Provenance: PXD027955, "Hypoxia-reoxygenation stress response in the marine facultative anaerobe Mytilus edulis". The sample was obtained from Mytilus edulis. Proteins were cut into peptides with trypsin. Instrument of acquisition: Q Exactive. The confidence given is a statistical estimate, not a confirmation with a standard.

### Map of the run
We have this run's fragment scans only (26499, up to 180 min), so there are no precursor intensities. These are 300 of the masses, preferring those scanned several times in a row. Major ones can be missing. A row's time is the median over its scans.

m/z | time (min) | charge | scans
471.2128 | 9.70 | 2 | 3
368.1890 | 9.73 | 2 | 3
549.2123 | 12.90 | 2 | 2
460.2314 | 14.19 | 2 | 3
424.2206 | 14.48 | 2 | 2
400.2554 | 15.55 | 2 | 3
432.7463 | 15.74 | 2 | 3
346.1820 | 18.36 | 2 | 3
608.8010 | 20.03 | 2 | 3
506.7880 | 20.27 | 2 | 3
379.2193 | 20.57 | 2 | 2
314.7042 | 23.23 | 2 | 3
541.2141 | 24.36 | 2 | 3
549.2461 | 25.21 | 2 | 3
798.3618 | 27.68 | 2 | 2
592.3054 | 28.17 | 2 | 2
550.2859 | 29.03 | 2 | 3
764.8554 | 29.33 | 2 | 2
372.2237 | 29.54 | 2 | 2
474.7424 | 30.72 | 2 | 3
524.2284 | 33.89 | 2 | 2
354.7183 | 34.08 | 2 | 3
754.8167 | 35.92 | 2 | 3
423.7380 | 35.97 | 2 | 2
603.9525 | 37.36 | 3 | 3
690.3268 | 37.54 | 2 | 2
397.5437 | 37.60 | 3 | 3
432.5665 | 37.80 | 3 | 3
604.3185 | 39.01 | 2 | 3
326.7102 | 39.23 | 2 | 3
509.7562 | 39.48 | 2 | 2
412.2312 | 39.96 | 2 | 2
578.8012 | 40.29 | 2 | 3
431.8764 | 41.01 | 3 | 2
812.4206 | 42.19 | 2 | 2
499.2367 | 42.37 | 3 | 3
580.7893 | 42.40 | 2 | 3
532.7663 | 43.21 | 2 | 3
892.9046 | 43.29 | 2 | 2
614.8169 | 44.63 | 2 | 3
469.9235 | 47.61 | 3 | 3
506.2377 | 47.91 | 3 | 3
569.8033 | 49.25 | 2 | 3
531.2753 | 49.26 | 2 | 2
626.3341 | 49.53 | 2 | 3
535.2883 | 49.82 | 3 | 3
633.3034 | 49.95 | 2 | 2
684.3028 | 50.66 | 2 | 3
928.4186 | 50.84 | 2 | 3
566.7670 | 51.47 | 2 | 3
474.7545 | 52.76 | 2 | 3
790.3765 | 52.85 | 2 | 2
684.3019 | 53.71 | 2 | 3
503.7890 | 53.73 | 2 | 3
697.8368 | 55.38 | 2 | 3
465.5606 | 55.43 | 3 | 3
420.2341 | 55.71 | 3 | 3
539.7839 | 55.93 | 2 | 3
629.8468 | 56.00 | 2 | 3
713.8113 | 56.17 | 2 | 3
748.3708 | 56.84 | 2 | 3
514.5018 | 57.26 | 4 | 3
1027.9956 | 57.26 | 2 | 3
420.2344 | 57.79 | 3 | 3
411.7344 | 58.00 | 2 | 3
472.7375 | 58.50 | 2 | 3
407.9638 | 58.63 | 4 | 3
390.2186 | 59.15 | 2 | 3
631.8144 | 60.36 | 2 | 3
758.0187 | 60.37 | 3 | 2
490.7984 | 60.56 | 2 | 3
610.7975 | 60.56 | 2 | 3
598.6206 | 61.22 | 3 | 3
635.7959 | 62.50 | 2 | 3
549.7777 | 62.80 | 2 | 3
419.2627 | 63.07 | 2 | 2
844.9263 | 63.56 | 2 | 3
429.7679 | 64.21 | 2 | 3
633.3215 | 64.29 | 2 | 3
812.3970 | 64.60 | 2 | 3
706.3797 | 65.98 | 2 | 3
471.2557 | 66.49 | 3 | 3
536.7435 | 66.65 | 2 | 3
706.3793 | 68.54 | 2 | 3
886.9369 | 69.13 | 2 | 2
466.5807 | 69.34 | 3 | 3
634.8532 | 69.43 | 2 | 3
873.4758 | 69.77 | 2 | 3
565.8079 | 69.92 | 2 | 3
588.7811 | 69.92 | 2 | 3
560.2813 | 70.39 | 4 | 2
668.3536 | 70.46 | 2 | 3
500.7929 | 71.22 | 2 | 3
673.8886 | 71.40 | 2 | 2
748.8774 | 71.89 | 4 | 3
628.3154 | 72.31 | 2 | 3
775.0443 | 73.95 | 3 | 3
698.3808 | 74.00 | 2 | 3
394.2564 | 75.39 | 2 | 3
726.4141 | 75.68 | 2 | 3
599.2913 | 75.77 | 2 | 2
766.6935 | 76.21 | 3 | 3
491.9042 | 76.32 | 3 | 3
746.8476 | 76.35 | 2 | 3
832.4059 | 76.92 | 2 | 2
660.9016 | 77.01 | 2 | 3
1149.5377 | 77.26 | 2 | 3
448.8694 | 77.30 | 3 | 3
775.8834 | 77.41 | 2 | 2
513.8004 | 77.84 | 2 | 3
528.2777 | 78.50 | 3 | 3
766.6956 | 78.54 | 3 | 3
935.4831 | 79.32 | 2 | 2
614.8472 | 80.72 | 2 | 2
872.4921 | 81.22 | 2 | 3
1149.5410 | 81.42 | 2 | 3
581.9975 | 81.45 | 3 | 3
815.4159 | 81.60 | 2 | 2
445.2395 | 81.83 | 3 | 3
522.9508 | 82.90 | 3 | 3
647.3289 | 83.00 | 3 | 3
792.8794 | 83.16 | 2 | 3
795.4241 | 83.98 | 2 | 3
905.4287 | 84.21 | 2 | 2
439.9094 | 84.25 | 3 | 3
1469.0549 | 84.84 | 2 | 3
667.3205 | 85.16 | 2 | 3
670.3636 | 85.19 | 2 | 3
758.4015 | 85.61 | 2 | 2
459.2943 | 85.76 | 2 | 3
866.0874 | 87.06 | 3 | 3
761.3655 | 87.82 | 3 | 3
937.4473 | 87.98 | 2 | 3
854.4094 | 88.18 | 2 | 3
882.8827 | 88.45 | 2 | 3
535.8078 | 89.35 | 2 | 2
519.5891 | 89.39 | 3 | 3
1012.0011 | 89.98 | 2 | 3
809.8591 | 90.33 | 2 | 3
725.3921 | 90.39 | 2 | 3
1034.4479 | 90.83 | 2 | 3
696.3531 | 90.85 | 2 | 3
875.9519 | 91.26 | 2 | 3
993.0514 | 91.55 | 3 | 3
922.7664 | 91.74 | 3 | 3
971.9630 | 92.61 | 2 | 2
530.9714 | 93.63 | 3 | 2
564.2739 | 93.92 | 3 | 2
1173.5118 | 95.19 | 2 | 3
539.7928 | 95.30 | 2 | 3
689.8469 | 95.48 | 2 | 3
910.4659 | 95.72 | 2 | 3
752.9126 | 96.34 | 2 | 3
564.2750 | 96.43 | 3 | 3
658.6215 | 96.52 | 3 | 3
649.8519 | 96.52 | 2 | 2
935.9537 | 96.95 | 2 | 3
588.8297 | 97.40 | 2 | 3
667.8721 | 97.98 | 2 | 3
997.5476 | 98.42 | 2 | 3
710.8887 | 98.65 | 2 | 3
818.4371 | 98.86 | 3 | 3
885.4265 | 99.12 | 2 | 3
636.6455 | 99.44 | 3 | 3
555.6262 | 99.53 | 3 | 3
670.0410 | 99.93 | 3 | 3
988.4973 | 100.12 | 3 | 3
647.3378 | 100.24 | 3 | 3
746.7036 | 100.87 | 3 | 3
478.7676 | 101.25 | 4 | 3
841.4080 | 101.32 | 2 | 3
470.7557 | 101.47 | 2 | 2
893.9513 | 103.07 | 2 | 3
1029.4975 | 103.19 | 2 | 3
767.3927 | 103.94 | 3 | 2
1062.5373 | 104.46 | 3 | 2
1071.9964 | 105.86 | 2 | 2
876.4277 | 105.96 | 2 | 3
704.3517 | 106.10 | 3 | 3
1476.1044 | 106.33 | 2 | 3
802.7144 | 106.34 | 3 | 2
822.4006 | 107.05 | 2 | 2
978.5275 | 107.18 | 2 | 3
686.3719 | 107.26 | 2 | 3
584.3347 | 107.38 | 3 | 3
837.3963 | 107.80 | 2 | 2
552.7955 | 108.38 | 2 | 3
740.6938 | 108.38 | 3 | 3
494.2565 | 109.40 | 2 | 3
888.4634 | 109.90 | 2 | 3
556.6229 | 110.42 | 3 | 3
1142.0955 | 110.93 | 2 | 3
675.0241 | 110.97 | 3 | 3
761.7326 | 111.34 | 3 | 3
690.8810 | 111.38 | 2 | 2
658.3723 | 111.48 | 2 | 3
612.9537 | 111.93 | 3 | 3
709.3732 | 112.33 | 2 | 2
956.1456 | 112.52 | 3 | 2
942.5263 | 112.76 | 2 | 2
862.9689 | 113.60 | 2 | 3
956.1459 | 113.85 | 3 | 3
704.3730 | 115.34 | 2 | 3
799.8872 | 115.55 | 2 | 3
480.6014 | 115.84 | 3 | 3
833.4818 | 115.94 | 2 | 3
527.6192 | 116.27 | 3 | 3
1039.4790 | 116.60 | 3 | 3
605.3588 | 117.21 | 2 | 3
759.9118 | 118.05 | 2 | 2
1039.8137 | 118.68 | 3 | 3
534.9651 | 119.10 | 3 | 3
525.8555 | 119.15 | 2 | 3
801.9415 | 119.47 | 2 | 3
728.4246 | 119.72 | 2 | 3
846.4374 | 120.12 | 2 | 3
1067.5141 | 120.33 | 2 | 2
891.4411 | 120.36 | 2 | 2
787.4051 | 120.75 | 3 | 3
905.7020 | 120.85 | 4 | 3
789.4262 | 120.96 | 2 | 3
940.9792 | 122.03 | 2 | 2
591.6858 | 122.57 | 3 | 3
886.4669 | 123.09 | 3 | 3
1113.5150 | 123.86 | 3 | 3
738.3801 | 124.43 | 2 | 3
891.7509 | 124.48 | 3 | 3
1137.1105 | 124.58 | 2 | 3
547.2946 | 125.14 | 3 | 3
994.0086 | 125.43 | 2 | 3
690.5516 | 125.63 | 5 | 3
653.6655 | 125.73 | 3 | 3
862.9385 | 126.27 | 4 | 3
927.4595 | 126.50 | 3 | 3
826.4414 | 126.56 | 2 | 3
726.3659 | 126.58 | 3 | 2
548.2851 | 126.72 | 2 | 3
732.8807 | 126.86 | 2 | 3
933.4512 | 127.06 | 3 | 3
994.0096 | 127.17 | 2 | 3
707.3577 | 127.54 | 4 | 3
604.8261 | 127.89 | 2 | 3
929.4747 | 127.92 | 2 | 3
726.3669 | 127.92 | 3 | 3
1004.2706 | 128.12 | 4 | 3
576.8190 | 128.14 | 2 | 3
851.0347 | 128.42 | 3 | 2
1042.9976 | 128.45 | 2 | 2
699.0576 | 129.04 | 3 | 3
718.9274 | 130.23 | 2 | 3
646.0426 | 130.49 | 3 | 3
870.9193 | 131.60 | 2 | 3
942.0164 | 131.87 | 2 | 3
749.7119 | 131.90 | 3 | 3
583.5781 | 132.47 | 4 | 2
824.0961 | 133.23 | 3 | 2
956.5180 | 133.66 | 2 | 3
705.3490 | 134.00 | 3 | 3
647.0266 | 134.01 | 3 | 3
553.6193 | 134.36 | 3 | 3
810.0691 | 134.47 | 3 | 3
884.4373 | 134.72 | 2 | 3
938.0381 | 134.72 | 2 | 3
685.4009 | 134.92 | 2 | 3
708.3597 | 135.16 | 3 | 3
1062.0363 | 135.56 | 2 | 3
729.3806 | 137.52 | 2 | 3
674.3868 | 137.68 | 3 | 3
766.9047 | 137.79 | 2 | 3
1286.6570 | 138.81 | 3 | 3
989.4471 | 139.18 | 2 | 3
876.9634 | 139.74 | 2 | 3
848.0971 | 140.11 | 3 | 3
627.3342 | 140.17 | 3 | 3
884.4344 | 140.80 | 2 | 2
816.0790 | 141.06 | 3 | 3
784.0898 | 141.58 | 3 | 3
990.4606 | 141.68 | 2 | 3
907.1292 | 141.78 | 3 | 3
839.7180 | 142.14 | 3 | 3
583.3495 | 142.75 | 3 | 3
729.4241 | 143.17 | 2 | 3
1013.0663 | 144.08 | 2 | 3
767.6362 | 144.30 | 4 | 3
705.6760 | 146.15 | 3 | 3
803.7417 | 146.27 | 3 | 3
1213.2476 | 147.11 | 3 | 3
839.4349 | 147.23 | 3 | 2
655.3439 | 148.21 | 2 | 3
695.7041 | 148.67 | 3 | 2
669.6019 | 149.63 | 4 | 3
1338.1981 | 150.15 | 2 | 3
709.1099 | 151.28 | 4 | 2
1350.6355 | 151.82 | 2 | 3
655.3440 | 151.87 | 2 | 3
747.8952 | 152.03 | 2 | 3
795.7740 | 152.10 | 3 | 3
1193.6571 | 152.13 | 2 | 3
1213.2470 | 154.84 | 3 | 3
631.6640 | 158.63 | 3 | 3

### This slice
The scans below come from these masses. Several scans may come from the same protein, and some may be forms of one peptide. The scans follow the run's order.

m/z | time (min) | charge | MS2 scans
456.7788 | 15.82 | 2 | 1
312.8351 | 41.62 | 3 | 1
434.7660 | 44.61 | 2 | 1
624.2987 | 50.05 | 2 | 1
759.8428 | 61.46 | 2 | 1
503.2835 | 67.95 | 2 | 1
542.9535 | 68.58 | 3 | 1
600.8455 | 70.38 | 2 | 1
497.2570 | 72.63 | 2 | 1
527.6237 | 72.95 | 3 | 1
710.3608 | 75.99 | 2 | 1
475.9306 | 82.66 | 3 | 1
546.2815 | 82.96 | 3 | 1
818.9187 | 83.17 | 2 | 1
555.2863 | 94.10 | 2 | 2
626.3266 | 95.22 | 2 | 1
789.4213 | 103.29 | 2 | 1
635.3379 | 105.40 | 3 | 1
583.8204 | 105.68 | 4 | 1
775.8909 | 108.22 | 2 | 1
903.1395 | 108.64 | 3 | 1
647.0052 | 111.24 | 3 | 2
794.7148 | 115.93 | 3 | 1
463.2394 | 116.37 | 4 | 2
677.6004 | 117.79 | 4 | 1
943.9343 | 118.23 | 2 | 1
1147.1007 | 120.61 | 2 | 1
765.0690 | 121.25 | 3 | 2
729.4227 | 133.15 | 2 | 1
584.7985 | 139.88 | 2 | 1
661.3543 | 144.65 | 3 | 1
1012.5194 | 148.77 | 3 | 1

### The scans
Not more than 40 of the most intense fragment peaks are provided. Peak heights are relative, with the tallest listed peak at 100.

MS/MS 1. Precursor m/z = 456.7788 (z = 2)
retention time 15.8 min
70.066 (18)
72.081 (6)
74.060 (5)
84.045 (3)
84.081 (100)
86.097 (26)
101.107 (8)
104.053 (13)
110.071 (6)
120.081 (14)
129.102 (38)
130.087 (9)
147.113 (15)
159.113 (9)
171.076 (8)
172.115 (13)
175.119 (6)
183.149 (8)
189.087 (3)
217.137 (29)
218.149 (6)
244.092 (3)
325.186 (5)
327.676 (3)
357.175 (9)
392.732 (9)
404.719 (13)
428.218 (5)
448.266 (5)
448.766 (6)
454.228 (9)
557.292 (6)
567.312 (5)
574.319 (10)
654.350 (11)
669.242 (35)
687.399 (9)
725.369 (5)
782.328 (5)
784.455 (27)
Putative peptide: KPINELAK
How sure: almost certain, 99%
Next best: none
Peak assignments:
70.066 → imm(P)
84.045 → imm(E-H2O)
84.081 → imm(K-NH3)
86.097 → imm(L/I)
101.107 → a1
129.102 → y1-H2O
130.087 → y1-NH3
147.113 → y1
218.149 → y2
325.186 → PIN internal
357.175 → INE internal
392.732 → y7++
448.266 → precursor-NH3++
454.228 → PINE internal
557.292 → y5-NH3
567.312 → PINEL internal
574.319 → y5
687.399 → y6
784.455 → y7

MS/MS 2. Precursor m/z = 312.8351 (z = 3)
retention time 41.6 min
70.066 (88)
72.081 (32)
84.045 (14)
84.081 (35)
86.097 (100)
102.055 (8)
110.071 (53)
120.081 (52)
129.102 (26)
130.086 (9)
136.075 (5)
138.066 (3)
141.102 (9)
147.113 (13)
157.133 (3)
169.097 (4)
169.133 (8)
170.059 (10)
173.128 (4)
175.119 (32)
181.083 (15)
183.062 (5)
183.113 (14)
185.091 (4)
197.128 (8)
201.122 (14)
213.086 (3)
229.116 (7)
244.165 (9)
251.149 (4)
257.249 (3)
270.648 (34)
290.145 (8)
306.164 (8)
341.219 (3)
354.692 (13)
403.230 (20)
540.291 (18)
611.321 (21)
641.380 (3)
Putative peptide: LDPAHLDR
How sure: almost certain, 99%
Next best: none
Peak assignments:
70.066 → imm(P)
86.097 → imm(L/I)
110.071 → imm(H)
141.102 → PA-CO internal
169.097 → PA internal
175.119 → y1
185.091 → DP-CO internal
201.122 → a2
213.086 → DP internal
229.116 → b2
251.149 → HL internal
270.648 → y4++
290.145 → y2
306.164 → y5++
354.692 → y6++
403.230 → y3
540.291 → y4
611.321 → y5

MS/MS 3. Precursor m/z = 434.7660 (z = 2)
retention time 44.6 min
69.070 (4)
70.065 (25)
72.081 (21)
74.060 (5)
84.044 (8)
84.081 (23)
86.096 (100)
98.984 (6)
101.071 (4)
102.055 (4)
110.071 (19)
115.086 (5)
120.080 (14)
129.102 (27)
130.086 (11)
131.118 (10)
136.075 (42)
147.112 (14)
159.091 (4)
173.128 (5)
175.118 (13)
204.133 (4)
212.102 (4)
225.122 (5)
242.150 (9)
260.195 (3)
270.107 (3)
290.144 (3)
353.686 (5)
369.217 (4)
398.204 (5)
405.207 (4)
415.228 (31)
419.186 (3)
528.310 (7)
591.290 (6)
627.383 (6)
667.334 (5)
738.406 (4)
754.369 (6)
Putative peptide: IQVLPNGK
How sure: almost certain, 99%
Next best: none
Peak assignments:
70.065 → imm(P)
72.081 → imm(V)
84.044 → imm(Q-NH3)
84.081 → imm(K-NH3)
86.096 → imm(L/I)
101.071 → imm(Q)
129.102 → y1-H2O
130.086 → y1-NH3
147.112 → y1
204.133 → y2
212.102 → PN internal
225.122 → b2-NH3
242.150 → b2
398.204 → y4-NH3
415.228 → y4
528.310 → y5
627.383 → y6
738.406 → y7-NH3

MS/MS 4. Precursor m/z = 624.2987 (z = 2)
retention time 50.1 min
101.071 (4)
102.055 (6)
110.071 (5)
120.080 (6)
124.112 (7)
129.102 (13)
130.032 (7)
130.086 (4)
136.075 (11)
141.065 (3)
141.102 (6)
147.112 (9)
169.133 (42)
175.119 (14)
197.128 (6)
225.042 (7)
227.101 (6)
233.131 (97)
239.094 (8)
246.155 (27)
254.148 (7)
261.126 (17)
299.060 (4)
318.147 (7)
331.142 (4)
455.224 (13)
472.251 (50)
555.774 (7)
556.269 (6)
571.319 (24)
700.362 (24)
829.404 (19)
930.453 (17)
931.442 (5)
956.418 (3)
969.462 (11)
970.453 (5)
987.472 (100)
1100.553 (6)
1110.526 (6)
Putative peptide: M[+15.9949]IGTEEVPEAR
How sure: almost certain, 99%
Next best: none
Peak assignments:
102.055 → imm(E)
175.119 → y1
197.128 → b2-CH4SO
227.101 → PE internal
233.131 → a2
246.155 → y2
254.148 → b3-CH4SO
261.126 → b2
318.147 → b3
455.224 → y4-NH3
472.251 → y4
571.319 → y5
700.362 → y6
829.404 → y7
930.453 → y8
969.462 → y9-H2O
970.453 → y9-NH3
987.472 → y9
1100.553 → y10

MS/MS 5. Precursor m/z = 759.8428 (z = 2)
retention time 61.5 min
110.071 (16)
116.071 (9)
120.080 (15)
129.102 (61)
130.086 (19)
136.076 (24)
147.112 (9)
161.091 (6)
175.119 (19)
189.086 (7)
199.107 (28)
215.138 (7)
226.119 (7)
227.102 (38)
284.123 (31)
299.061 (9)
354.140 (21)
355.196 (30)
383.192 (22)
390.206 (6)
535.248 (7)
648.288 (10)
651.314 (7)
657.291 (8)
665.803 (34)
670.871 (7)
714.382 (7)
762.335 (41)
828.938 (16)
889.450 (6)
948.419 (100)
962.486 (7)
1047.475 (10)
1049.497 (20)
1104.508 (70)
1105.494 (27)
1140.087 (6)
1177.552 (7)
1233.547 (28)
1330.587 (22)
Putative peptide: STPEGVWNEESQR
How sure: almost certain, 99%
Next best: none
Peak assignments:
161.091 → a2
175.119 → y1
189.086 → b2
199.107 → TP internal
227.102 → PE internal
284.123 → PEG internal
383.192 → PEGV internal
390.206 → y3
648.288 → y5
657.291 → y11-NH3++
665.803 → y11++
762.335 → y6
948.419 → y7
1047.475 → y8
1104.508 → y9
1233.547 → y10
1330.587 → y11

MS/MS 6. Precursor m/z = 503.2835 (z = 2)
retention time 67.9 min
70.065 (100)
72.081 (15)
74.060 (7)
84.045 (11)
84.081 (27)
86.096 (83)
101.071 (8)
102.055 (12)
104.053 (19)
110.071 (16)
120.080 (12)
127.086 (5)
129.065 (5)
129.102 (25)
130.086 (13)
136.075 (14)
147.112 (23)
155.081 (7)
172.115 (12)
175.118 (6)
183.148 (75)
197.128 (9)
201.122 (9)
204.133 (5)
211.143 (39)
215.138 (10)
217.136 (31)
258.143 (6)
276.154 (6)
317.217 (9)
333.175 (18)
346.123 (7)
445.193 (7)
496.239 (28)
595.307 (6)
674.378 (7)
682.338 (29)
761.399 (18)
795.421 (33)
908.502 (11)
Putative peptide: PLISVYGEK
How sure: almost certain, 99%
Next best: none
Peak assignments:
70.065 → imm(P)
72.081 → imm(V)
84.045 → imm(E-H2O)
84.081 → imm(K-NH3)
86.096 → imm(L/I)
102.055 → imm(E)
129.102 → y1-H2O
130.086 → y1-NH3
136.075 → imm(Y)
147.112 → y1
183.148 → a2
201.122 → IS internal
211.143 → b2
258.143 → y2-H2O
276.154 → y2
333.175 → y3
496.239 → y4
595.307 → y5
682.338 → y6
795.421 → y7
908.502 → y8

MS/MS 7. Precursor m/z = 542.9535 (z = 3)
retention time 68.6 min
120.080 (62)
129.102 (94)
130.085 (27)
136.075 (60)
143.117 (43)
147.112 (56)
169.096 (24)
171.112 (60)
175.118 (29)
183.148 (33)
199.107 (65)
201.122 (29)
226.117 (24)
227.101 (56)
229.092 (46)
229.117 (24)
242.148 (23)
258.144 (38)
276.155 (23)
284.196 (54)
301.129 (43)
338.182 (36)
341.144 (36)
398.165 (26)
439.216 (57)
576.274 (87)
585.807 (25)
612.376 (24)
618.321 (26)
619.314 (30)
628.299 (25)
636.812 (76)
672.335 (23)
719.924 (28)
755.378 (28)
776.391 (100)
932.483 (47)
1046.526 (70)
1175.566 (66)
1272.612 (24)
Putative peptide: LGIAPENGVSIHYEK
How sure: almost certain, 99%
Next best: none
Peak assignments:
129.102 → y1-H2O
130.085 → y1-NH3
136.075 → imm(Y)
143.117 → a2
147.112 → y1
169.096 → AP internal
171.112 → b2
199.107 → PE-CO internal
201.122 → SI internal
227.101 → PE internal
242.148 → GIA internal
258.144 → y2-H2O
276.155 → y2
284.196 → b3
301.129 → HY internal
338.182 → SIH internal
341.144 → PEN internal
398.165 → PENG internal
439.216 → y3
576.274 → y4
628.299 → y11-NH3++
636.812 → y11++
672.335 → y12++
776.391 → y6
932.483 → y8
1046.526 → y9
1175.566 → y10
1272.612 → y11

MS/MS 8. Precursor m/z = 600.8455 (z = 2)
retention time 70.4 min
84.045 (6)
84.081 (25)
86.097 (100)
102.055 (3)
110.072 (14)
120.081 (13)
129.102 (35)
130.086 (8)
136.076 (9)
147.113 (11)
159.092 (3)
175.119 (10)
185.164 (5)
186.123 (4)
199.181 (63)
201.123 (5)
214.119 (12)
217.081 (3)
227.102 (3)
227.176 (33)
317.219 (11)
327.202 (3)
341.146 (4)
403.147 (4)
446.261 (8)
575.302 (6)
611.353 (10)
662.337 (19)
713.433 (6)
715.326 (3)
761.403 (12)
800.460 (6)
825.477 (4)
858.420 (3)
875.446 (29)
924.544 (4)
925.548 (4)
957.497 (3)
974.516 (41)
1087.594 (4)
Putative peptide: IIVNVSEEGIK
How sure: almost certain, 99%
Next best: none
Peak assignments:
84.045 → imm(E-H2O)
84.081 → imm(K-NH3)
86.097 → imm(L/I)
102.055 → imm(E)
129.102 → y1-H2O
130.086 → y1-NH3
147.113 → y1
186.123 → VN-CO internal
199.181 → a2
214.119 → VN internal
217.081 → SE internal
227.176 → b2
317.219 → y3
327.202 → IVN internal
403.147 → SEEG internal
446.261 → y4
575.302 → y5
662.337 → y6
761.403 → y7
858.420 → y8-NH3
875.446 → y8
957.497 → y9-NH3
974.516 → y9
1087.594 → y10

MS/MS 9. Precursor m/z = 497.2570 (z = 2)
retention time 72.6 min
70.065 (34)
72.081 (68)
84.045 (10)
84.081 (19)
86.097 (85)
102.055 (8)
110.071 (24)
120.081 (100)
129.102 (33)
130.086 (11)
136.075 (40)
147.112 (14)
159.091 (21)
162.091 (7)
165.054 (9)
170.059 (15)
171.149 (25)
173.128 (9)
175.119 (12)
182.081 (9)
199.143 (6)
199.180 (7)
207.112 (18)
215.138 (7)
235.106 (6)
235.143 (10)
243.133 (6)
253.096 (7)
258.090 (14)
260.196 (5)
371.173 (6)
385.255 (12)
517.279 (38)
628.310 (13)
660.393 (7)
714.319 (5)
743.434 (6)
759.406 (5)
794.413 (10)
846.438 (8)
Putative peptide: FSIEPC[+57.0215]IK
How sure: almost certain, 98%
Next best: none
Peak assignments:
70.065 → imm(P)
84.045 → imm(E-H2O)
84.081 → imm(K-NH3)
86.097 → imm(L/I)
102.055 → imm(E)
120.081 → imm(F)
129.102 → y1-H2O
130.086 → y1-NH3
147.112 → y1
207.112 → a2
215.138 → IE-CO internal
235.106 → b2
243.133 → IE internal
258.090 → PC[+57.0215] internal
260.196 → y2
371.173 → PC[+57.0215]I internal
517.279 → y4
628.310 → y5-H2O
759.406 → y6
846.438 → y7

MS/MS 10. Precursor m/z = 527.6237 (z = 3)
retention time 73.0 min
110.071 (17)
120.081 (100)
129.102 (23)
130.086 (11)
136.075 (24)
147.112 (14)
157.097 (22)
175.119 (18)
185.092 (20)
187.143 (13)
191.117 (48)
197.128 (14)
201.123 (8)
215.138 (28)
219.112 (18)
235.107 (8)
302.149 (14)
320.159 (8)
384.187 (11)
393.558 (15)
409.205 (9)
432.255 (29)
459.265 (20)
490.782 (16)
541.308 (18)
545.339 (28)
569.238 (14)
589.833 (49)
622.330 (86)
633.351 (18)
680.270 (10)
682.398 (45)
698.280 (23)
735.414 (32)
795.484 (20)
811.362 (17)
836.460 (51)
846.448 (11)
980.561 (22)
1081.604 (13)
Putative peptide: FAPSPTGQLHLGSLR
How sure: almost certain, 99%
Next best: none
Peak assignments:
110.071 → imm(H)
120.081 → imm(F)
157.097 → PS-CO internal
175.119 → y1
185.092 → PS internal
191.117 → a2
201.123 → SL internal
219.112 → b2
384.187 → PTGQ internal
432.255 → y4
490.782 → y9++
541.308 → y10++
545.339 → y5
589.833 → y11++
633.351 → y12++
682.398 → y6
795.484 → y7
980.561 → y9
1081.604 → y10

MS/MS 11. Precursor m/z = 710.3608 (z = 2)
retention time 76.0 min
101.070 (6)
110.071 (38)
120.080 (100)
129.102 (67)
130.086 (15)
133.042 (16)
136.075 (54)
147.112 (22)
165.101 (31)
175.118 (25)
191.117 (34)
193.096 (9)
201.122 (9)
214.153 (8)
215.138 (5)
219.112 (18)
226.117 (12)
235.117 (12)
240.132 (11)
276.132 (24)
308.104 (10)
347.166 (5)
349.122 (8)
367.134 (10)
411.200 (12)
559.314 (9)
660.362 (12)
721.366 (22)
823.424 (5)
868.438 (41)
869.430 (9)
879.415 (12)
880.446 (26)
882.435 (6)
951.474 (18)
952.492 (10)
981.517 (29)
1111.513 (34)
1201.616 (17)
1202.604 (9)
Putative peptide: AFGYIFSTEEKK
How sure: almost certain, 99%
Next best: none
Peak assignments:
120.080 → imm(F)
129.102 → y1-H2O
130.086 → y1-NH3
136.075 → imm(Y)
147.112 → y1
191.117 → a2
219.112 → b2
276.132 → b3
721.366 → y6
868.438 → y7
981.517 → y8
1201.616 → y10

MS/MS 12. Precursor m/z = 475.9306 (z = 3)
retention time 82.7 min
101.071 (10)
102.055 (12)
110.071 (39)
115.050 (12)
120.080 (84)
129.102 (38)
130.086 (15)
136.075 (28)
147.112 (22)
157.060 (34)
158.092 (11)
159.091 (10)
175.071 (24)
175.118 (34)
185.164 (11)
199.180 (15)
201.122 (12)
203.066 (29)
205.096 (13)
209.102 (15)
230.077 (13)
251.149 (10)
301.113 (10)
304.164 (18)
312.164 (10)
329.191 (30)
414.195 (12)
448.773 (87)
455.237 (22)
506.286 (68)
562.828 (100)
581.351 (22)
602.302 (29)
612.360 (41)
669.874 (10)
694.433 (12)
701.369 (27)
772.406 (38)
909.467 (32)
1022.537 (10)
Putative peptide: SDVLDNALLRPGR
How sure: almost certain, 99%
Next best: none
Peak assignments:
158.092 → y1-NH3
175.071 → a2
175.118 → y1
203.066 → b2
230.077 → DN internal
301.113 → DNA internal
312.164 → y3-NH3
329.191 → y3
414.195 → LDNA internal
448.773 → y8++
506.286 → y9++
562.828 → y10++
581.351 → y5-NH3
612.360 → y11++
669.874 → y12++
694.433 → y6-NH3

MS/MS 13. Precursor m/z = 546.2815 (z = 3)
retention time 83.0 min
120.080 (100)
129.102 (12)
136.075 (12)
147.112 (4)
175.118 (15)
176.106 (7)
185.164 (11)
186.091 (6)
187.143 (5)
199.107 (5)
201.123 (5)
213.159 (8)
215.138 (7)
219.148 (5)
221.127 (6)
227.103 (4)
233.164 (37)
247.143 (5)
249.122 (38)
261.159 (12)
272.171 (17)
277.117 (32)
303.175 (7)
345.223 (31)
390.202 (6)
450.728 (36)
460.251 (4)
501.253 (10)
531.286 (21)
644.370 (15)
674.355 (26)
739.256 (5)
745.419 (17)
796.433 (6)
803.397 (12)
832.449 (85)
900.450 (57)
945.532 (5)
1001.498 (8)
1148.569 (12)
Putative peptide: FELVFTPEGGKEQR
How sure: almost certain, 99%
Next best: none
Peak assignments:
120.080 → imm(F)
175.118 → y1
185.164 → LV-CO internal
199.107 → TP internal
213.159 → LV internal
219.148 → VF-CO internal
227.103 → PE internal
247.143 → VF internal
249.122 → a2
277.117 → b2
303.175 → y2
390.202 → b3
450.728 → y8++
501.253 → y9++
674.355 → y6
803.397 → y7
900.450 → y8
1001.498 → y9
1148.569 → y10

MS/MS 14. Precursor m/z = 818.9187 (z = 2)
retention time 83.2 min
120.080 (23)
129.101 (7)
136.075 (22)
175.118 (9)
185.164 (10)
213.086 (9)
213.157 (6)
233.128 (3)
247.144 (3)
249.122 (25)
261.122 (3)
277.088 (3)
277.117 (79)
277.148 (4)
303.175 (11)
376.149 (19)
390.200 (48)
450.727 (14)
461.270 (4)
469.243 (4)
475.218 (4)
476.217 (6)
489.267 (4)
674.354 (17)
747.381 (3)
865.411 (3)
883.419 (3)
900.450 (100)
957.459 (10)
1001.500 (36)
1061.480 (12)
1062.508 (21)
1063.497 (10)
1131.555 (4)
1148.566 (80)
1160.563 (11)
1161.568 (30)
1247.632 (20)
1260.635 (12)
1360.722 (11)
The same neutral mass as scan 13, in a different charge state and at about the same time. Recurring here: that scan's b3, y1, y2, y6, y8, y8++, y9 and y10.
Putative peptide: FELVFTPEGGKEQR
How sure: almost certain, 99%
Next best: none
Peak assignments:
120.080 → imm(F)
175.118 → y1
185.164 → LV-CO internal
213.157 → LV internal
247.144 → VF internal
249.122 → a2
277.117 → b2
303.175 → y2
390.200 → b3
450.727 → y8++
475.218 → FTPE internal
489.267 → b4
674.354 → y6
883.419 → y8-NH3
900.450 → y8
1001.500 → y9
1148.566 → y10
1247.632 → y11
1360.722 → y12

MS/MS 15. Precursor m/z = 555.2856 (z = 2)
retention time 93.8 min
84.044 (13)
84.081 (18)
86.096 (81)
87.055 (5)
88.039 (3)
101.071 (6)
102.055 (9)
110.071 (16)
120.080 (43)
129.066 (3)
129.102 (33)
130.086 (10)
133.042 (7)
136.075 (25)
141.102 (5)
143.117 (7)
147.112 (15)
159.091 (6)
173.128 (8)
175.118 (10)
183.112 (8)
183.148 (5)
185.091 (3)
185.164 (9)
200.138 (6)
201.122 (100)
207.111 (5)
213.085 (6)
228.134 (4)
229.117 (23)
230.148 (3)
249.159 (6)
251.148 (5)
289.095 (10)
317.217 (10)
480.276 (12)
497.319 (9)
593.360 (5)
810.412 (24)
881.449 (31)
Putative peptide: DLAGC[+57.0215]IYGLK
How sure: almost certain, 99%
Next best: none
Peak assignments:
84.081 → imm(K-NH3)
86.096 → imm(L/I)
88.039 → a1
101.071 → AG-CO internal
129.066 → AG internal
129.102 → y1-H2O
130.086 → y1-NH3
133.042 → imm(C(cam))
136.075 → imm(Y)
147.112 → y1
201.122 → a2
229.117 → b2
289.095 → AGC[+57.0215] internal
317.217 → y3
480.276 → y4
593.360 → y5
810.412 → y7
881.449 → y8

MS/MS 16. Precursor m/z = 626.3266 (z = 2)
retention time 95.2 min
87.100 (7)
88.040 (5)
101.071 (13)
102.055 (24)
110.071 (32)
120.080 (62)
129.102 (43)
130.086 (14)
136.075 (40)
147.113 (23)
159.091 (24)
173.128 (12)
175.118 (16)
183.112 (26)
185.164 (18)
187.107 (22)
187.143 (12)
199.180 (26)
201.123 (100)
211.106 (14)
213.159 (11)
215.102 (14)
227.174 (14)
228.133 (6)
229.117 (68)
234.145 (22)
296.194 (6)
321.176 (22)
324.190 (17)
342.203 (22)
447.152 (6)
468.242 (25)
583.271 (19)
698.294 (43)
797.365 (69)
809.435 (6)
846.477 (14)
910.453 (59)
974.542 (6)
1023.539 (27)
Putative peptide: EVILVDDFSSK
How sure: almost certain, 99%
Next best: none
Peak assignments:
88.040 → imm(D)
102.055 → a1
120.080 → imm(F)
129.102 → y1-H2O
130.086 → y1-NH3
147.113 → y1
185.164 → VI-CO internal
187.107 → VD-CO internal
199.180 → IL-CO internal
201.123 → a2
211.106 → b2-H2O
213.159 → VI internal
215.102 → VD internal
227.174 → IL internal
229.117 → b2
234.145 → y2
321.176 → y3
324.190 → b3-H2O
342.203 → b3
468.242 → y4
583.271 → y5
698.294 → y6
797.365 → y7
910.453 → y8
1023.539 → y9

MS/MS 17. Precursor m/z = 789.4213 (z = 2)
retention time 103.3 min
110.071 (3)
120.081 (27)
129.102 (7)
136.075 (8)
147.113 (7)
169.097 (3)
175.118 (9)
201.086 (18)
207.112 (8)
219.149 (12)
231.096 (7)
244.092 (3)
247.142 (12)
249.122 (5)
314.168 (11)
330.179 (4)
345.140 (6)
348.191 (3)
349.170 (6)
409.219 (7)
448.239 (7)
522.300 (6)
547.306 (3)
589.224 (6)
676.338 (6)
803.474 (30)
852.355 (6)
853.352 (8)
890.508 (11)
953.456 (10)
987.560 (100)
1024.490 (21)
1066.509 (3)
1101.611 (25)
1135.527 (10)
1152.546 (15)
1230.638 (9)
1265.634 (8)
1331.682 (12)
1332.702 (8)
Putative peptide: VFTENPSPALLSFR
How sure: almost certain, 99%
Next best: none
Peak assignments:
120.081 → imm(F)
169.097 → PA internal
175.118 → y1
219.149 → a2
231.096 → TE internal
244.092 → EN internal
247.142 → b2
249.122 → FT internal
330.179 → b3-H2O
345.140 → TEN internal
348.191 → b3
409.219 → y3
522.300 → y4
803.474 → y7
890.508 → y8
987.560 → y9
1101.611 → y10
1230.638 → y11
1331.682 → y12

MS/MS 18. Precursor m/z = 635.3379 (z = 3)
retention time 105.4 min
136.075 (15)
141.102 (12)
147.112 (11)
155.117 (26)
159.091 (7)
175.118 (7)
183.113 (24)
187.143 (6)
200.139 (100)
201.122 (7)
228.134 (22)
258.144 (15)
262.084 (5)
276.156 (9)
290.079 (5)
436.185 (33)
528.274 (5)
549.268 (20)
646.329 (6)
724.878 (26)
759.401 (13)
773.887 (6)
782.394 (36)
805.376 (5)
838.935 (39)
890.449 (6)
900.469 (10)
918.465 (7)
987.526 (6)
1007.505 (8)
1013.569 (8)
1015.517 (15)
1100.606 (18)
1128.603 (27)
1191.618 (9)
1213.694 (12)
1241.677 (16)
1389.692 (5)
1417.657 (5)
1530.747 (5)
Putative peptide: NILN[+0.9840]GTVFREPILC[+57.0215]EK
How sure: almost certain, 99%
Next best: none
Peak assignments:
147.112 → y1
183.113 → TV-H2O internal
200.139 → a2
201.122 → TV internal
228.134 → b2
258.144 → y2-H2O
262.084 → C[+57.0215]E-CO internal
276.156 → y2
290.079 → C[+57.0215]E internal
436.185 → y3
549.268 → y4
724.878 → y12++
759.401 → y6
773.887 → y13-NH3++
782.394 → y13++
838.935 → y14++
1191.618 → y9

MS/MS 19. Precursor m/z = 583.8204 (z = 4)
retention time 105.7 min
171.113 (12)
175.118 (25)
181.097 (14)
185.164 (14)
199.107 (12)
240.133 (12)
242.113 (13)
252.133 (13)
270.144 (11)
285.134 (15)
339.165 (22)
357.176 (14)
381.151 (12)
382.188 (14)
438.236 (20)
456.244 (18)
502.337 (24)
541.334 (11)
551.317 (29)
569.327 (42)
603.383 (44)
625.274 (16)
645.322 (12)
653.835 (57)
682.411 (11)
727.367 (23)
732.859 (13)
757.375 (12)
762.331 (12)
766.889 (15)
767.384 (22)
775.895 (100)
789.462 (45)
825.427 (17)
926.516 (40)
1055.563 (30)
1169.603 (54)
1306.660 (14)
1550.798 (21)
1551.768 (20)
Putative peptide: LPTASVIVPFHNEHWTTLLR with an M+1 precursor
How sure: almost certain, 99%
Next best: none
Peak assignments:
171.113 → PT-CO internal
175.118 → y1
181.097 → PT-H2O internal
199.107 → PT internal
252.133 → PTA-H2O internal
270.144 → PTA internal
285.134 → FH internal
357.176 → PTAS internal
381.151 → HNE internal
382.188 → PFH internal
456.244 → PTASV internal
502.337 → y4
541.334 → a6
551.317 → b6-H2O
569.327 → b6
603.383 → y5
625.274 → PFHNE internal
645.322 → y10-NH3++
653.835 → y10++
682.411 → b7
727.367 → y11++
762.331 → PFHNEH internal
766.889 → y12-H2O++
767.384 → y12-NH3++
775.895 → y12++
789.462 → y6
825.427 → y13++
926.516 → y7
1055.563 → y8
1169.603 → y9
1306.660 → y10
1550.798 → y12

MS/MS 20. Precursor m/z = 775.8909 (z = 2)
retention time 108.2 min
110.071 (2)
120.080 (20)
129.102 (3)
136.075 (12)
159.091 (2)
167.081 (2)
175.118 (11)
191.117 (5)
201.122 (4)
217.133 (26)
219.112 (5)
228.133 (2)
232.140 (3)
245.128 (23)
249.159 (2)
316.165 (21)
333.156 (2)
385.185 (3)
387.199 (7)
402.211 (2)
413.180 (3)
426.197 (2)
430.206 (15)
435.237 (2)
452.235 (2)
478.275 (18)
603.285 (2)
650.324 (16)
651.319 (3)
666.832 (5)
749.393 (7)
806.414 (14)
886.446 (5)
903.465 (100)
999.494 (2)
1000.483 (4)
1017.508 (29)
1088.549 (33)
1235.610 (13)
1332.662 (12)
Putative peptide: FAPFANPGVGDFVGR
How sure: almost certain, 99%
Next best: none
Peak assignments:
120.080 → imm(F)
175.118 → y1
191.117 → a2
217.133 → PF-CO internal
219.112 → b2
232.140 → y2
245.128 → PF internal
316.165 → b3
333.156 → FAN internal
387.199 → APFA internal
426.197 → PGVGD internal
430.206 → PFAN internal
452.235 → y9++
478.275 → y4
650.324 → y6
666.832 → y13++
749.393 → y7
806.414 → y8
886.446 → y9-NH3
903.465 → y9
999.494 → y10-H2O
1000.483 → y10-NH3
1017.508 → y10
1088.549 → y11
1235.610 → y12
1332.662 → y13

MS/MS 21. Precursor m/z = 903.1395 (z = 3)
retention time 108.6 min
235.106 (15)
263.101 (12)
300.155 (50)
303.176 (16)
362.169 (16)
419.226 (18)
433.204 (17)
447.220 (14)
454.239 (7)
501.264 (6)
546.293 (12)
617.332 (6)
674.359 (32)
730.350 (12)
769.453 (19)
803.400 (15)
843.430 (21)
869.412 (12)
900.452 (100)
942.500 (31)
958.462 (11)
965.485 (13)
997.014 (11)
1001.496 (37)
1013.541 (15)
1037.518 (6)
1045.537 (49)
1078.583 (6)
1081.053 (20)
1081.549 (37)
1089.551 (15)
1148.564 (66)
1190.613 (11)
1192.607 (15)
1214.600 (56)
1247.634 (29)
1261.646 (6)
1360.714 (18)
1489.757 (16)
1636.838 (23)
Putative peptide: ALDFVAPGNGKFELVFTPEGGKEQR with an M+1 precursor
How sure: almost certain, 99%
Next best: none
Peak assignments:
235.106 → DF-CO internal
263.101 → DF internal
300.155 → b3
303.176 → y2
362.169 → DFV internal
419.226 → a4
433.204 → DFVA internal
447.220 → b4
454.239 → PGNGK internal
501.264 → y9++
546.293 → b5
617.332 → b6
674.359 → y6
803.400 → y7
900.452 → y8
997.014 → y18++
1001.496 → y9
1045.537 → b20++
1081.053 → y20++
1081.549 → y20++ isotope
1148.564 → y10
1247.634 → y11
1261.646 → y23++
1360.714 → y12
1489.757 → y13
1636.838 → y14

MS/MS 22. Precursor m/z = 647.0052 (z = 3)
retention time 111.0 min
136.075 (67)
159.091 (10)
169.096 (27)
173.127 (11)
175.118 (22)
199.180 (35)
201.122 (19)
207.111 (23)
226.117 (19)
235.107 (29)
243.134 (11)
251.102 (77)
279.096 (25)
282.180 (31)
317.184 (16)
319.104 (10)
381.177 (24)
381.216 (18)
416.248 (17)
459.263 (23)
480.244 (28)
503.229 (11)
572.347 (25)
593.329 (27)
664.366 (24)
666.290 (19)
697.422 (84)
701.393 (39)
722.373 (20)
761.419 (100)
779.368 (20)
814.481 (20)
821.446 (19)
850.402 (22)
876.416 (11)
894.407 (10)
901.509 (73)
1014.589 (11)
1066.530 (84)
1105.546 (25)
Putative peptide: YAIC[+57.0215]SAIAATGVPALVM[+15.9949]SK
How sure: almost certain, 99%
Next best: none
Peak assignments:
136.075 → imm(Y)
207.111 → a2
235.107 → b2
282.180 → PAL internal
319.104 → C[+57.0215]SA internal
381.177 → y3
381.216 → y7++
416.248 → y4-CH4SO
459.263 → y9++
480.244 → y4
593.329 → y5
664.366 → y6
666.290 → b6
697.422 → y7-CH4SO
761.419 → y7
779.368 → b7
850.402 → b8

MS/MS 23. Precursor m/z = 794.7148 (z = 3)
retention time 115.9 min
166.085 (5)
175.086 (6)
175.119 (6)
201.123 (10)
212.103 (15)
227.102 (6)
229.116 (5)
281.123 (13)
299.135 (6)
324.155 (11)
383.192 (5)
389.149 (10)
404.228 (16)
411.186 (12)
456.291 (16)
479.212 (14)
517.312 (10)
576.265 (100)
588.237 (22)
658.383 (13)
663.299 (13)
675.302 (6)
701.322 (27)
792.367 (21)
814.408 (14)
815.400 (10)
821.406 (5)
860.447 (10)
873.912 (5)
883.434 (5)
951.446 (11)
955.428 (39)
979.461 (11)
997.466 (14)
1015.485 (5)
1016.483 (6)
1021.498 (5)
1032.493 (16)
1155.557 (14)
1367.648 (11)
Putative peptide: GTHYELLSNPNSLYC[+57.0215]DLWAK with an M+1 precursor
How sure: highly likely, 85%
Next best: none
Peak assignments:
201.123 → y2-NH3
281.123 → SNP-H2O internal
299.135 → SNP internal
389.149 → C[+57.0215]DL internal
404.228 → y3
517.312 → y4
588.237 → b5
675.302 → y11-NH3++
701.322 → b6
792.367 → y6
814.408 → b7
883.434 → b8-H2O
955.428 → y7
997.466 → b9-H2O
1015.485 → b9
1016.483 → b9 isotope
1155.557 → y9

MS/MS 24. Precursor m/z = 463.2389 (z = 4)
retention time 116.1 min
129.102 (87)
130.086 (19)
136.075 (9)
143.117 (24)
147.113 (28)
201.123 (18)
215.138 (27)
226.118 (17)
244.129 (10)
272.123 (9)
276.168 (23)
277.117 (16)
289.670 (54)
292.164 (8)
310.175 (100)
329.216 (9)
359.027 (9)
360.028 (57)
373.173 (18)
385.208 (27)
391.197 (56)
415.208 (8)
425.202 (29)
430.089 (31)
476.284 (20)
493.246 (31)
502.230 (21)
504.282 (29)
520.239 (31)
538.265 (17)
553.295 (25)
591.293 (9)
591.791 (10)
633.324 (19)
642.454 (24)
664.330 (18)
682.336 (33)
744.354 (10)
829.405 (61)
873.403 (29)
Putative peptide: FKDIFQEIFEKDYK
How sure: almost certain, 99%
Next best: none
Peak assignments:
129.102 → y1-H2O
130.086 → y1-NH3
136.075 → imm(Y)
147.113 → y1
244.129 → b4-NH3++
276.168 → b2
277.117 → FE internal
292.164 → y2-H2O
310.175 → y2
373.173 → EKD internal
391.197 → b3
415.208 → y6++
425.202 → y3
476.284 → a4
504.282 → b4
520.239 → FEKD internal
553.295 → y4
591.293 → y9-H2O++
591.791 → y9-NH3++
664.330 → y5-H2O
682.336 → y5
829.405 → y6

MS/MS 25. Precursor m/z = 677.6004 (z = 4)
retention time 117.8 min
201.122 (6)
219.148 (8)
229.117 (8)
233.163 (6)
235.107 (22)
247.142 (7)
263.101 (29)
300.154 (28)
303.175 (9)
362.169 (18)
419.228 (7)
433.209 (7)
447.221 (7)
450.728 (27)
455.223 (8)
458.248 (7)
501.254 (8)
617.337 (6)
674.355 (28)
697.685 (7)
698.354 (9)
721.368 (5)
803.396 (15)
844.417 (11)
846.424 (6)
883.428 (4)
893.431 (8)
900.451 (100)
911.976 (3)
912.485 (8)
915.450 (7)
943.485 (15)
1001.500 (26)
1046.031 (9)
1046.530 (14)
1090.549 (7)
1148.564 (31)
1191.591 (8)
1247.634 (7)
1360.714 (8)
Against scan 14, the neutral mass is about 1070.55 Da heavier. The peaks in common include that scan's y2, y6, y8, y8++, y9, y10, y11 and y12.
Putative peptide: ALDFVAPGN[+0.9840]GKFELVFTPEGGKEQR
How sure: more likely than not, 80%
Next best: none
Peak assignments:
201.122 → LD-CO internal
219.148 → FV-CO internal
229.117 → LD internal
235.107 → DF-CO internal
247.142 → FV internal
263.101 → DF internal
300.154 → b3
303.175 → y2
362.169 → DFV internal
419.228 → a4
433.209 → DFVA internal
447.221 → b4
450.728 → y8++
455.223 → PGN[+0.9840]GK internal
501.254 → y9++
674.355 → y6
697.685 → y19+++
721.368 → y20+++
803.396 → y7
883.428 → y8-NH3
900.451 → y8
1001.500 → y9
1046.031 → b20++
1046.530 → b20++ isotope
1148.564 → y10
1247.634 → y11
1360.714 → y12

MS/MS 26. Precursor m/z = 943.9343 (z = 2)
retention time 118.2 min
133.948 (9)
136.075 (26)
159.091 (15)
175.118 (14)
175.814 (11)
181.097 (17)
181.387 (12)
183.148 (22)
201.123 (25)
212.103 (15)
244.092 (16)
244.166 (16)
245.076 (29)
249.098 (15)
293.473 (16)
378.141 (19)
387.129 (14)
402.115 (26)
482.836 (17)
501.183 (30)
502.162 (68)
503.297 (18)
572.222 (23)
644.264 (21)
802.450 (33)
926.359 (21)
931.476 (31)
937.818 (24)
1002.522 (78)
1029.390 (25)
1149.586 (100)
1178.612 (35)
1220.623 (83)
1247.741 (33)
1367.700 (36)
Putative peptide: EM[+15.9949]QDFAFAEVAENTIR
How sure: almost certain, 99%
Next best: none
Peak assignments:
175.118 → y1
244.092 → QD internal
387.129 → b3-H2O
502.162 → b4-H2O
503.297 → y4
802.450 → y7
931.476 → y8
1002.522 → y9
1149.586 → y10
1220.623 → y11
1367.700 → y12

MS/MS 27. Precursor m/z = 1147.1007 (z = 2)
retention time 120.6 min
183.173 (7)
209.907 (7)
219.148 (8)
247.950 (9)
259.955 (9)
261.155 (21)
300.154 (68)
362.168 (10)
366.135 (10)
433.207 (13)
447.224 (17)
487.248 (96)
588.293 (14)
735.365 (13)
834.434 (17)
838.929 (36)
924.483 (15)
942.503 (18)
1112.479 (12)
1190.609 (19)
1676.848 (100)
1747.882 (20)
Putative peptide: ALDFVAPGNGKFELVFTPEGGK
How sure: highly likely, 90%
Next best: none
Peak assignments:
261.155 → y3
300.154 → b3
362.168 → DFV internal
433.207 → DFVA internal
447.224 → b4
487.248 → y5
588.293 → y6
735.365 → y7
834.434 → y8
838.929 → y16++
1676.848 → y16
1747.882 → y17

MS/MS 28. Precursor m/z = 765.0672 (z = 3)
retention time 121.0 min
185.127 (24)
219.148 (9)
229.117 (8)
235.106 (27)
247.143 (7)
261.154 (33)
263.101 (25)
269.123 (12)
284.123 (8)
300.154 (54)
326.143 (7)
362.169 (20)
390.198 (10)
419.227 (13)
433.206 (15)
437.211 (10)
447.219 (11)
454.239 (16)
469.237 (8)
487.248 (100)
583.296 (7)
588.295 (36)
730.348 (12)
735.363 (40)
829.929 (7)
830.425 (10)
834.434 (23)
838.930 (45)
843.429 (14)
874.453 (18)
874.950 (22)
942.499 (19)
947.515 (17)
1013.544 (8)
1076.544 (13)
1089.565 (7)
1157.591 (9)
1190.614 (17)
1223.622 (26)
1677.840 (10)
Same neutral mass as scan 27, at another charge and at about the same time. Shared peaks include scan 27's b3, b4, y3, y5, y6, y7, y8 and y16++.
Putative peptide: ALDFVAPGNGKFELVFTPEGGK
How sure: almost certain, 99%
Next best: none
Peak assignments:
185.127 → b2
219.148 → FV-CO internal
229.117 → LD internal
235.106 → DF-CO internal
247.143 → FV internal
261.154 → y3
263.101 → DF internal
269.123 → PGN internal
284.123 → PEG internal
300.154 → b3
326.143 → PGNG internal
362.169 → DFV internal
390.198 → y4
419.227 → a4
433.206 → DFVA internal
447.219 → b4
454.239 → PGNGK internal
469.237 → y5-H2O
487.248 → y5
588.295 → y6
735.363 → y7
829.929 → y16-H2O++
830.425 → y16-NH3++
834.434 → y8
838.930 → y16++
874.453 → y17++
874.950 → y17++ isotope
947.515 → y9
1223.622 → y11

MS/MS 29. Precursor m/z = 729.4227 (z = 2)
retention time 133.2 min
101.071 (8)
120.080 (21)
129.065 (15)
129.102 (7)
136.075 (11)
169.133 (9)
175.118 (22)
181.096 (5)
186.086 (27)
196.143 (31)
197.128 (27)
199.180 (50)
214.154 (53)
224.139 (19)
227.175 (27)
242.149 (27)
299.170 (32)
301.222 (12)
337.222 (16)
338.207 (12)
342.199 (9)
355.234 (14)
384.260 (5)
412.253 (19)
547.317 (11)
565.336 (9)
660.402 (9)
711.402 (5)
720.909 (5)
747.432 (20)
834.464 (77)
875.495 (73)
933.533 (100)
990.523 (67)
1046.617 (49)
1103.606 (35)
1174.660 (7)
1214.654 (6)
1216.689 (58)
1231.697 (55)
Putative peptide: QILIDFPTLIER
How sure: highly likely, 90%
Next best: none
Peak assignments:
101.071 → a1
120.080 → imm(F)
175.118 → y1
199.180 → IL-CO internal
214.154 → a2
224.139 → b2-H2O
227.175 → IL internal
242.149 → b2
337.222 → b3-H2O
338.207 → b3-NH3
342.199 → LID internal
355.234 → b3
565.336 → b5-H2O
711.402 → y6-NH3
720.909 → precursor-NH3++
875.495 → y7
990.523 → y8
1103.606 → y9
1216.689 → y10

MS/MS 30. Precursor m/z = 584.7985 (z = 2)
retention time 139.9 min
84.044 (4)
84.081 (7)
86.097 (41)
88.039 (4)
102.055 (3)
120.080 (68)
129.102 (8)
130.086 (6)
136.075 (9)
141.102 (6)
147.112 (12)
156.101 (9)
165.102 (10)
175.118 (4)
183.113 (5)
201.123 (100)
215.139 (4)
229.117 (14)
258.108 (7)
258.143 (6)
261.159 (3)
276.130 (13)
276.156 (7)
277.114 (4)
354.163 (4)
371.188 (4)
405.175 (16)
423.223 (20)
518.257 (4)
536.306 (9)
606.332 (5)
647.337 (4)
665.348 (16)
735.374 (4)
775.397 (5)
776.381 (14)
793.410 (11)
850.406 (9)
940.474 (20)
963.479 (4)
Putative peptide: DIFQEIFEK
How sure: almost certain, 99%
Next best: none
Peak assignments:
84.044 → imm(E-H2O)
84.081 → imm(K-NH3)
86.097 → imm(L/I)
88.039 → a1
102.055 → imm(E)
120.080 → imm(F)
129.102 → y1-H2O
130.086 → y1-NH3
147.112 → y1
201.123 → a2
229.117 → b2
258.108 → QE internal
258.143 → y2-H2O
261.159 → IF internal
276.156 → y2
405.175 → FQE internal
423.223 → y3
518.257 → IFQE internal
536.306 → y4
647.337 → y5-H2O
665.348 → y5
775.397 → y6-H2O
776.381 → y6-NH3
793.410 → y6
940.474 → y7

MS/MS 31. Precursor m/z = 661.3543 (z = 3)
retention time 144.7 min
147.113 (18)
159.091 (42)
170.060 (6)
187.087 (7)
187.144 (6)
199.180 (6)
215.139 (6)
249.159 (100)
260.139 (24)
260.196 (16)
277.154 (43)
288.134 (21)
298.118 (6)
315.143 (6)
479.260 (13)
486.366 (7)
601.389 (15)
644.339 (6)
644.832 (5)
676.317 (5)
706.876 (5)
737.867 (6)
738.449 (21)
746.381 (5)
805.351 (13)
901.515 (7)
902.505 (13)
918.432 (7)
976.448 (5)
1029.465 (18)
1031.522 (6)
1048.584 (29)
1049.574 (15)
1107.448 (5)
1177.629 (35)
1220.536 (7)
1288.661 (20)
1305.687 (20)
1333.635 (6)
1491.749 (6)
Putative peptide: IYITWQEFYHDLLLK
How sure: almost certain, 99%
Next best: none
Peak assignments:
147.113 → y1
159.091 → imm(W)
187.144 → y3++
215.139 → IT internal
249.159 → a2
260.139 → TW-CO internal
260.196 → y2
277.154 → b2
288.134 → TW internal
315.143 → WQ internal
479.260 → HDLL internal
486.366 → y4
601.389 → y5
644.339 → y10-H2O++
644.832 → y10-NH3++
737.867 → y11-NH3++
738.449 → y6
746.381 → y11++
901.515 → y7
1048.584 → y8
1177.629 → y9
1288.661 → y10-NH3
1305.687 → y10
1491.749 → y11

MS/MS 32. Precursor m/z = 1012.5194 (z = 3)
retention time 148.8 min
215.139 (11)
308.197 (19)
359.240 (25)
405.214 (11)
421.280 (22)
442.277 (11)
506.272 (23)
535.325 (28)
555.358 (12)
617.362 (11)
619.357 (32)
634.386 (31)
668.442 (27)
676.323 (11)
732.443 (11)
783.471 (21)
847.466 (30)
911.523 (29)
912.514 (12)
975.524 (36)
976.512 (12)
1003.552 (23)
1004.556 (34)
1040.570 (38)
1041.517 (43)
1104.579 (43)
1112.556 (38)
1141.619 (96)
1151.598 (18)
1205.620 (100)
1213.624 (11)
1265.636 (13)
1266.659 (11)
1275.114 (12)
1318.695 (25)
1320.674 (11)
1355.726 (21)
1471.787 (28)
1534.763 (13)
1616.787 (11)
Putative peptide: NPPIIVYDEATSSLDTITEQDILM[+15.9949]ALR with an M+1 precursor
How sure: almost certain, 99%
Next best: none
Peak assignments:
215.139 → TI internal
308.197 → PPI internal
359.240 → y3
405.214 → b4-NH3
421.280 → PPII internal
442.277 → y4-CH4SO
506.272 → y4
535.325 → b5
555.358 → y5-CH4SO
617.362 → b6-NH3
619.357 → y5
634.386 → b6
668.442 → y6-CH4SO
732.443 → y6
783.471 → y7-CH4SO
847.466 → y7
911.523 → y8-CH4SO
975.524 → y8
1040.570 → y9-CH4SO
1041.517 → b9
1104.579 → y9
1112.556 → b10
1141.619 → y10-CH4SO
1205.620 → y10
1213.624 → b11
1318.695 → y11
1534.763 → y13

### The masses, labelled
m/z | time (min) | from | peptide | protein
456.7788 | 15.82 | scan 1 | KPINELAK | DAB2 (A0A8S3PY17)
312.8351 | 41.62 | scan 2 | LDPAHLDR | Nondiscriminating glutamyl-tRNA synthetase EARS2, mitochondrial (A0A8S3RYE7)
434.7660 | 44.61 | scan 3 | IQVLPNGK | SPG7 (A0A8S3SYF0)
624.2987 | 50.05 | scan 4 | M[+15.9949]IGTEEVPEAR | DAB2 (A0A8S3PY17)
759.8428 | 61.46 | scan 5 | STPEGVWNEESQR | FCHO (A0A8S3SC50)
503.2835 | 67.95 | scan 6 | PLISVYGEK | RP-L4e (A0A8S3T394)
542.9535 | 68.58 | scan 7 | LGIAPENGVSIHYEK | SPG7 (A0A8S3SYF0)
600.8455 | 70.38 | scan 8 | IIVNVSEEGIK | DAB2 (A0A8S3PY17)
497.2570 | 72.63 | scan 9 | FSIEPC[+57.0215]IK | Polypeptide N-acetylgalactosaminyltransferase (A0A8S3VJ61)
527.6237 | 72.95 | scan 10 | FAPSPTGQLHLGSLR | Nondiscriminating glutamyl-tRNA synthetase EARS2, mitochondrial (A0A8S3RYE7)
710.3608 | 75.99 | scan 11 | AFGYIFSTEEKK | DAB2 (A0A8S3PY17)
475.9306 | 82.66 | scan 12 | SDVLDNALLRPGR | SPG7 (A0A8S3SYF0)
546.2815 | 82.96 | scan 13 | FELVFTPEGGKEQR | Isocitrate dehydrogenase [NADP] (A0A8S3VHW6)
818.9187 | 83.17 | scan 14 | FELVFTPEGGKEQR | Isocitrate dehydrogenase [NADP] (A0A8S3VHW6)
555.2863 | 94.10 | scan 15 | DLAGC[+57.0215]IYGLK | Isocitrate dehydrogenase [NADP] (A0A8S3VHW6)
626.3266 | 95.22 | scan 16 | EVILVDDFSSK | Polypeptide N-acetylgalactosaminyltransferase (A0A8S3VJ61)
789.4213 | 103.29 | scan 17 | VFTENPSPALLSFR | FCHO (A0A8S3SC50)
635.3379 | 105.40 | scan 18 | NILN[+0.9840]GTVFREPILC[+57.0215]EK | Isocitrate dehydrogenase [NADP] (A0A8S3VHW6)
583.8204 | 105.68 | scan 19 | LPTASVIVPFHNEHWTTLLR with an M+1 precursor | Polypeptide N-acetylgalactosaminyltransferase (A0A8S3VJ61)
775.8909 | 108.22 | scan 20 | FAPFANPGVGDFVGR | Polypeptide N-acetylgalactosaminyltransferase (A0A8S3VJ61)
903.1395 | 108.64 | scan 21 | ALDFVAPGNGKFELVFTPEGGKEQR with an M+1 precursor | Isocitrate dehydrogenase [NADP] (A0A8S3VHW6)
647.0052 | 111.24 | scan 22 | YAIC[+57.0215]SAIAATGVPALVM[+15.9949]SK | RP-L4e (A0A8S3T394)
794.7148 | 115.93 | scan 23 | GTHYELLSNPNSLYC[+57.0215]DLWAK with an M+1 precursor | Iron-sulfur clusters transporter ABCB7, mitochondrial (A0A8S3R156)
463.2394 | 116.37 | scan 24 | FKDIFQEIFEKDYK | Isocitrate dehydrogenase [NADP] (A0A8S3VHW6)
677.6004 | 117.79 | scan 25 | ALDFVAPGN[+0.9840]GKFELVFTPEGGKEQR (uncertain) | Isocitrate dehydrogenase [NADP] (A0A8S3VHW6), if the peptide is right
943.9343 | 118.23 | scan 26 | EM[+15.9949]QDFAFAEVAENTIR | Iron-sulfur clusters transporter ABCB7, mitochondrial (A0A8S3R156)
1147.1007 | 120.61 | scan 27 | ALDFVAPGNGKFELVFTPEGGK | Isocitrate dehydrogenase [NADP] (A0A8S3VHW6)
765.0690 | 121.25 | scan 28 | ALDFVAPGNGKFELVFTPEGGK | Isocitrate dehydrogenase [NADP] (A0A8S3VHW6)
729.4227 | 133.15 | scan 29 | QILIDFPTLIER | SPG7 (A0A8S3SYF0)
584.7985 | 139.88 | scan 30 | DIFQEIFEK | Isocitrate dehydrogenase [NADP] (A0A8S3VHW6)
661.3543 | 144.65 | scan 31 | IYITWQEFYHDLLLK | SPG7 (A0A8S3SYF0)
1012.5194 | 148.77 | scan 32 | NPPIIVYDEATSSLDTITEQDILM[+15.9949]ALR with an M+1 precursor | Iron-sulfur clusters transporter ABCB7, mitochondrial (A0A8S3R156)

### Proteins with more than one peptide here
- Scans 1, 4, 8 and 11: 4 peptides of DAB2 (MEDL_3082, A0A8S3PY17). These scans cover residues 68-78, 104-114, 144-155 and 551-558 of its 864 residues.
- Scans 2 and 10: 2 peptides of Nondiscriminating glutamyl-tRNA synthetase EARS2, mitochondrial (MEDL_27863, A0A8S3RYE7). These scans cover residues 36-50 and 342-349 of its 526 residues.
- Scans 3, 7, 12, 29 and 31: 5 peptides of SPG7 (MEDL_35128, A0A8S3SYF0). These scans cover residues 130-144, 150-157, 200-214, 427-439 and 443-454 of its 749 residues.
- Scans 5 and 17: 2 peptides of FCHO (MEDL_32047, A0A8S3SC50). These scans cover residues 1184-1197 and 1322-1334 of its 1414 residues.
- Scans 6 and 22: 2 peptides of RP-L4e (MEDL_41054, A0A8S3T394). These scans cover residues 15-23 and 131-149 of its 394 residues.
- Scans 9, 16, 19 and 20: 4 peptides of Polypeptide N-acetylgalactosaminyltransferase (MEDL_68085, A0A8S3VJ61). These scans cover residues 142-161, 177-187, 338-352 and 447-454 of its 565 residues.
- Scans 13, 14, 15, 18, 21, 24, 27, 28 and 30: 7 peptides of Isocitrate dehydrogenase [NADP] (MEDL_67662, A0A8S3VHW6). These scans cover residues 139-154, 179-203, 260-273 and 412-421 of its 448 residues. Scan 25 may belong here too.
- Scans 23, 26 and 32: 3 peptides of Iron-sulfur clusters transporter ABCB7, mitochondrial (MEDL_13604, A0A8S3R156). These scans cover residues 209-224, 521-547 and 583-602 of its 635 residues.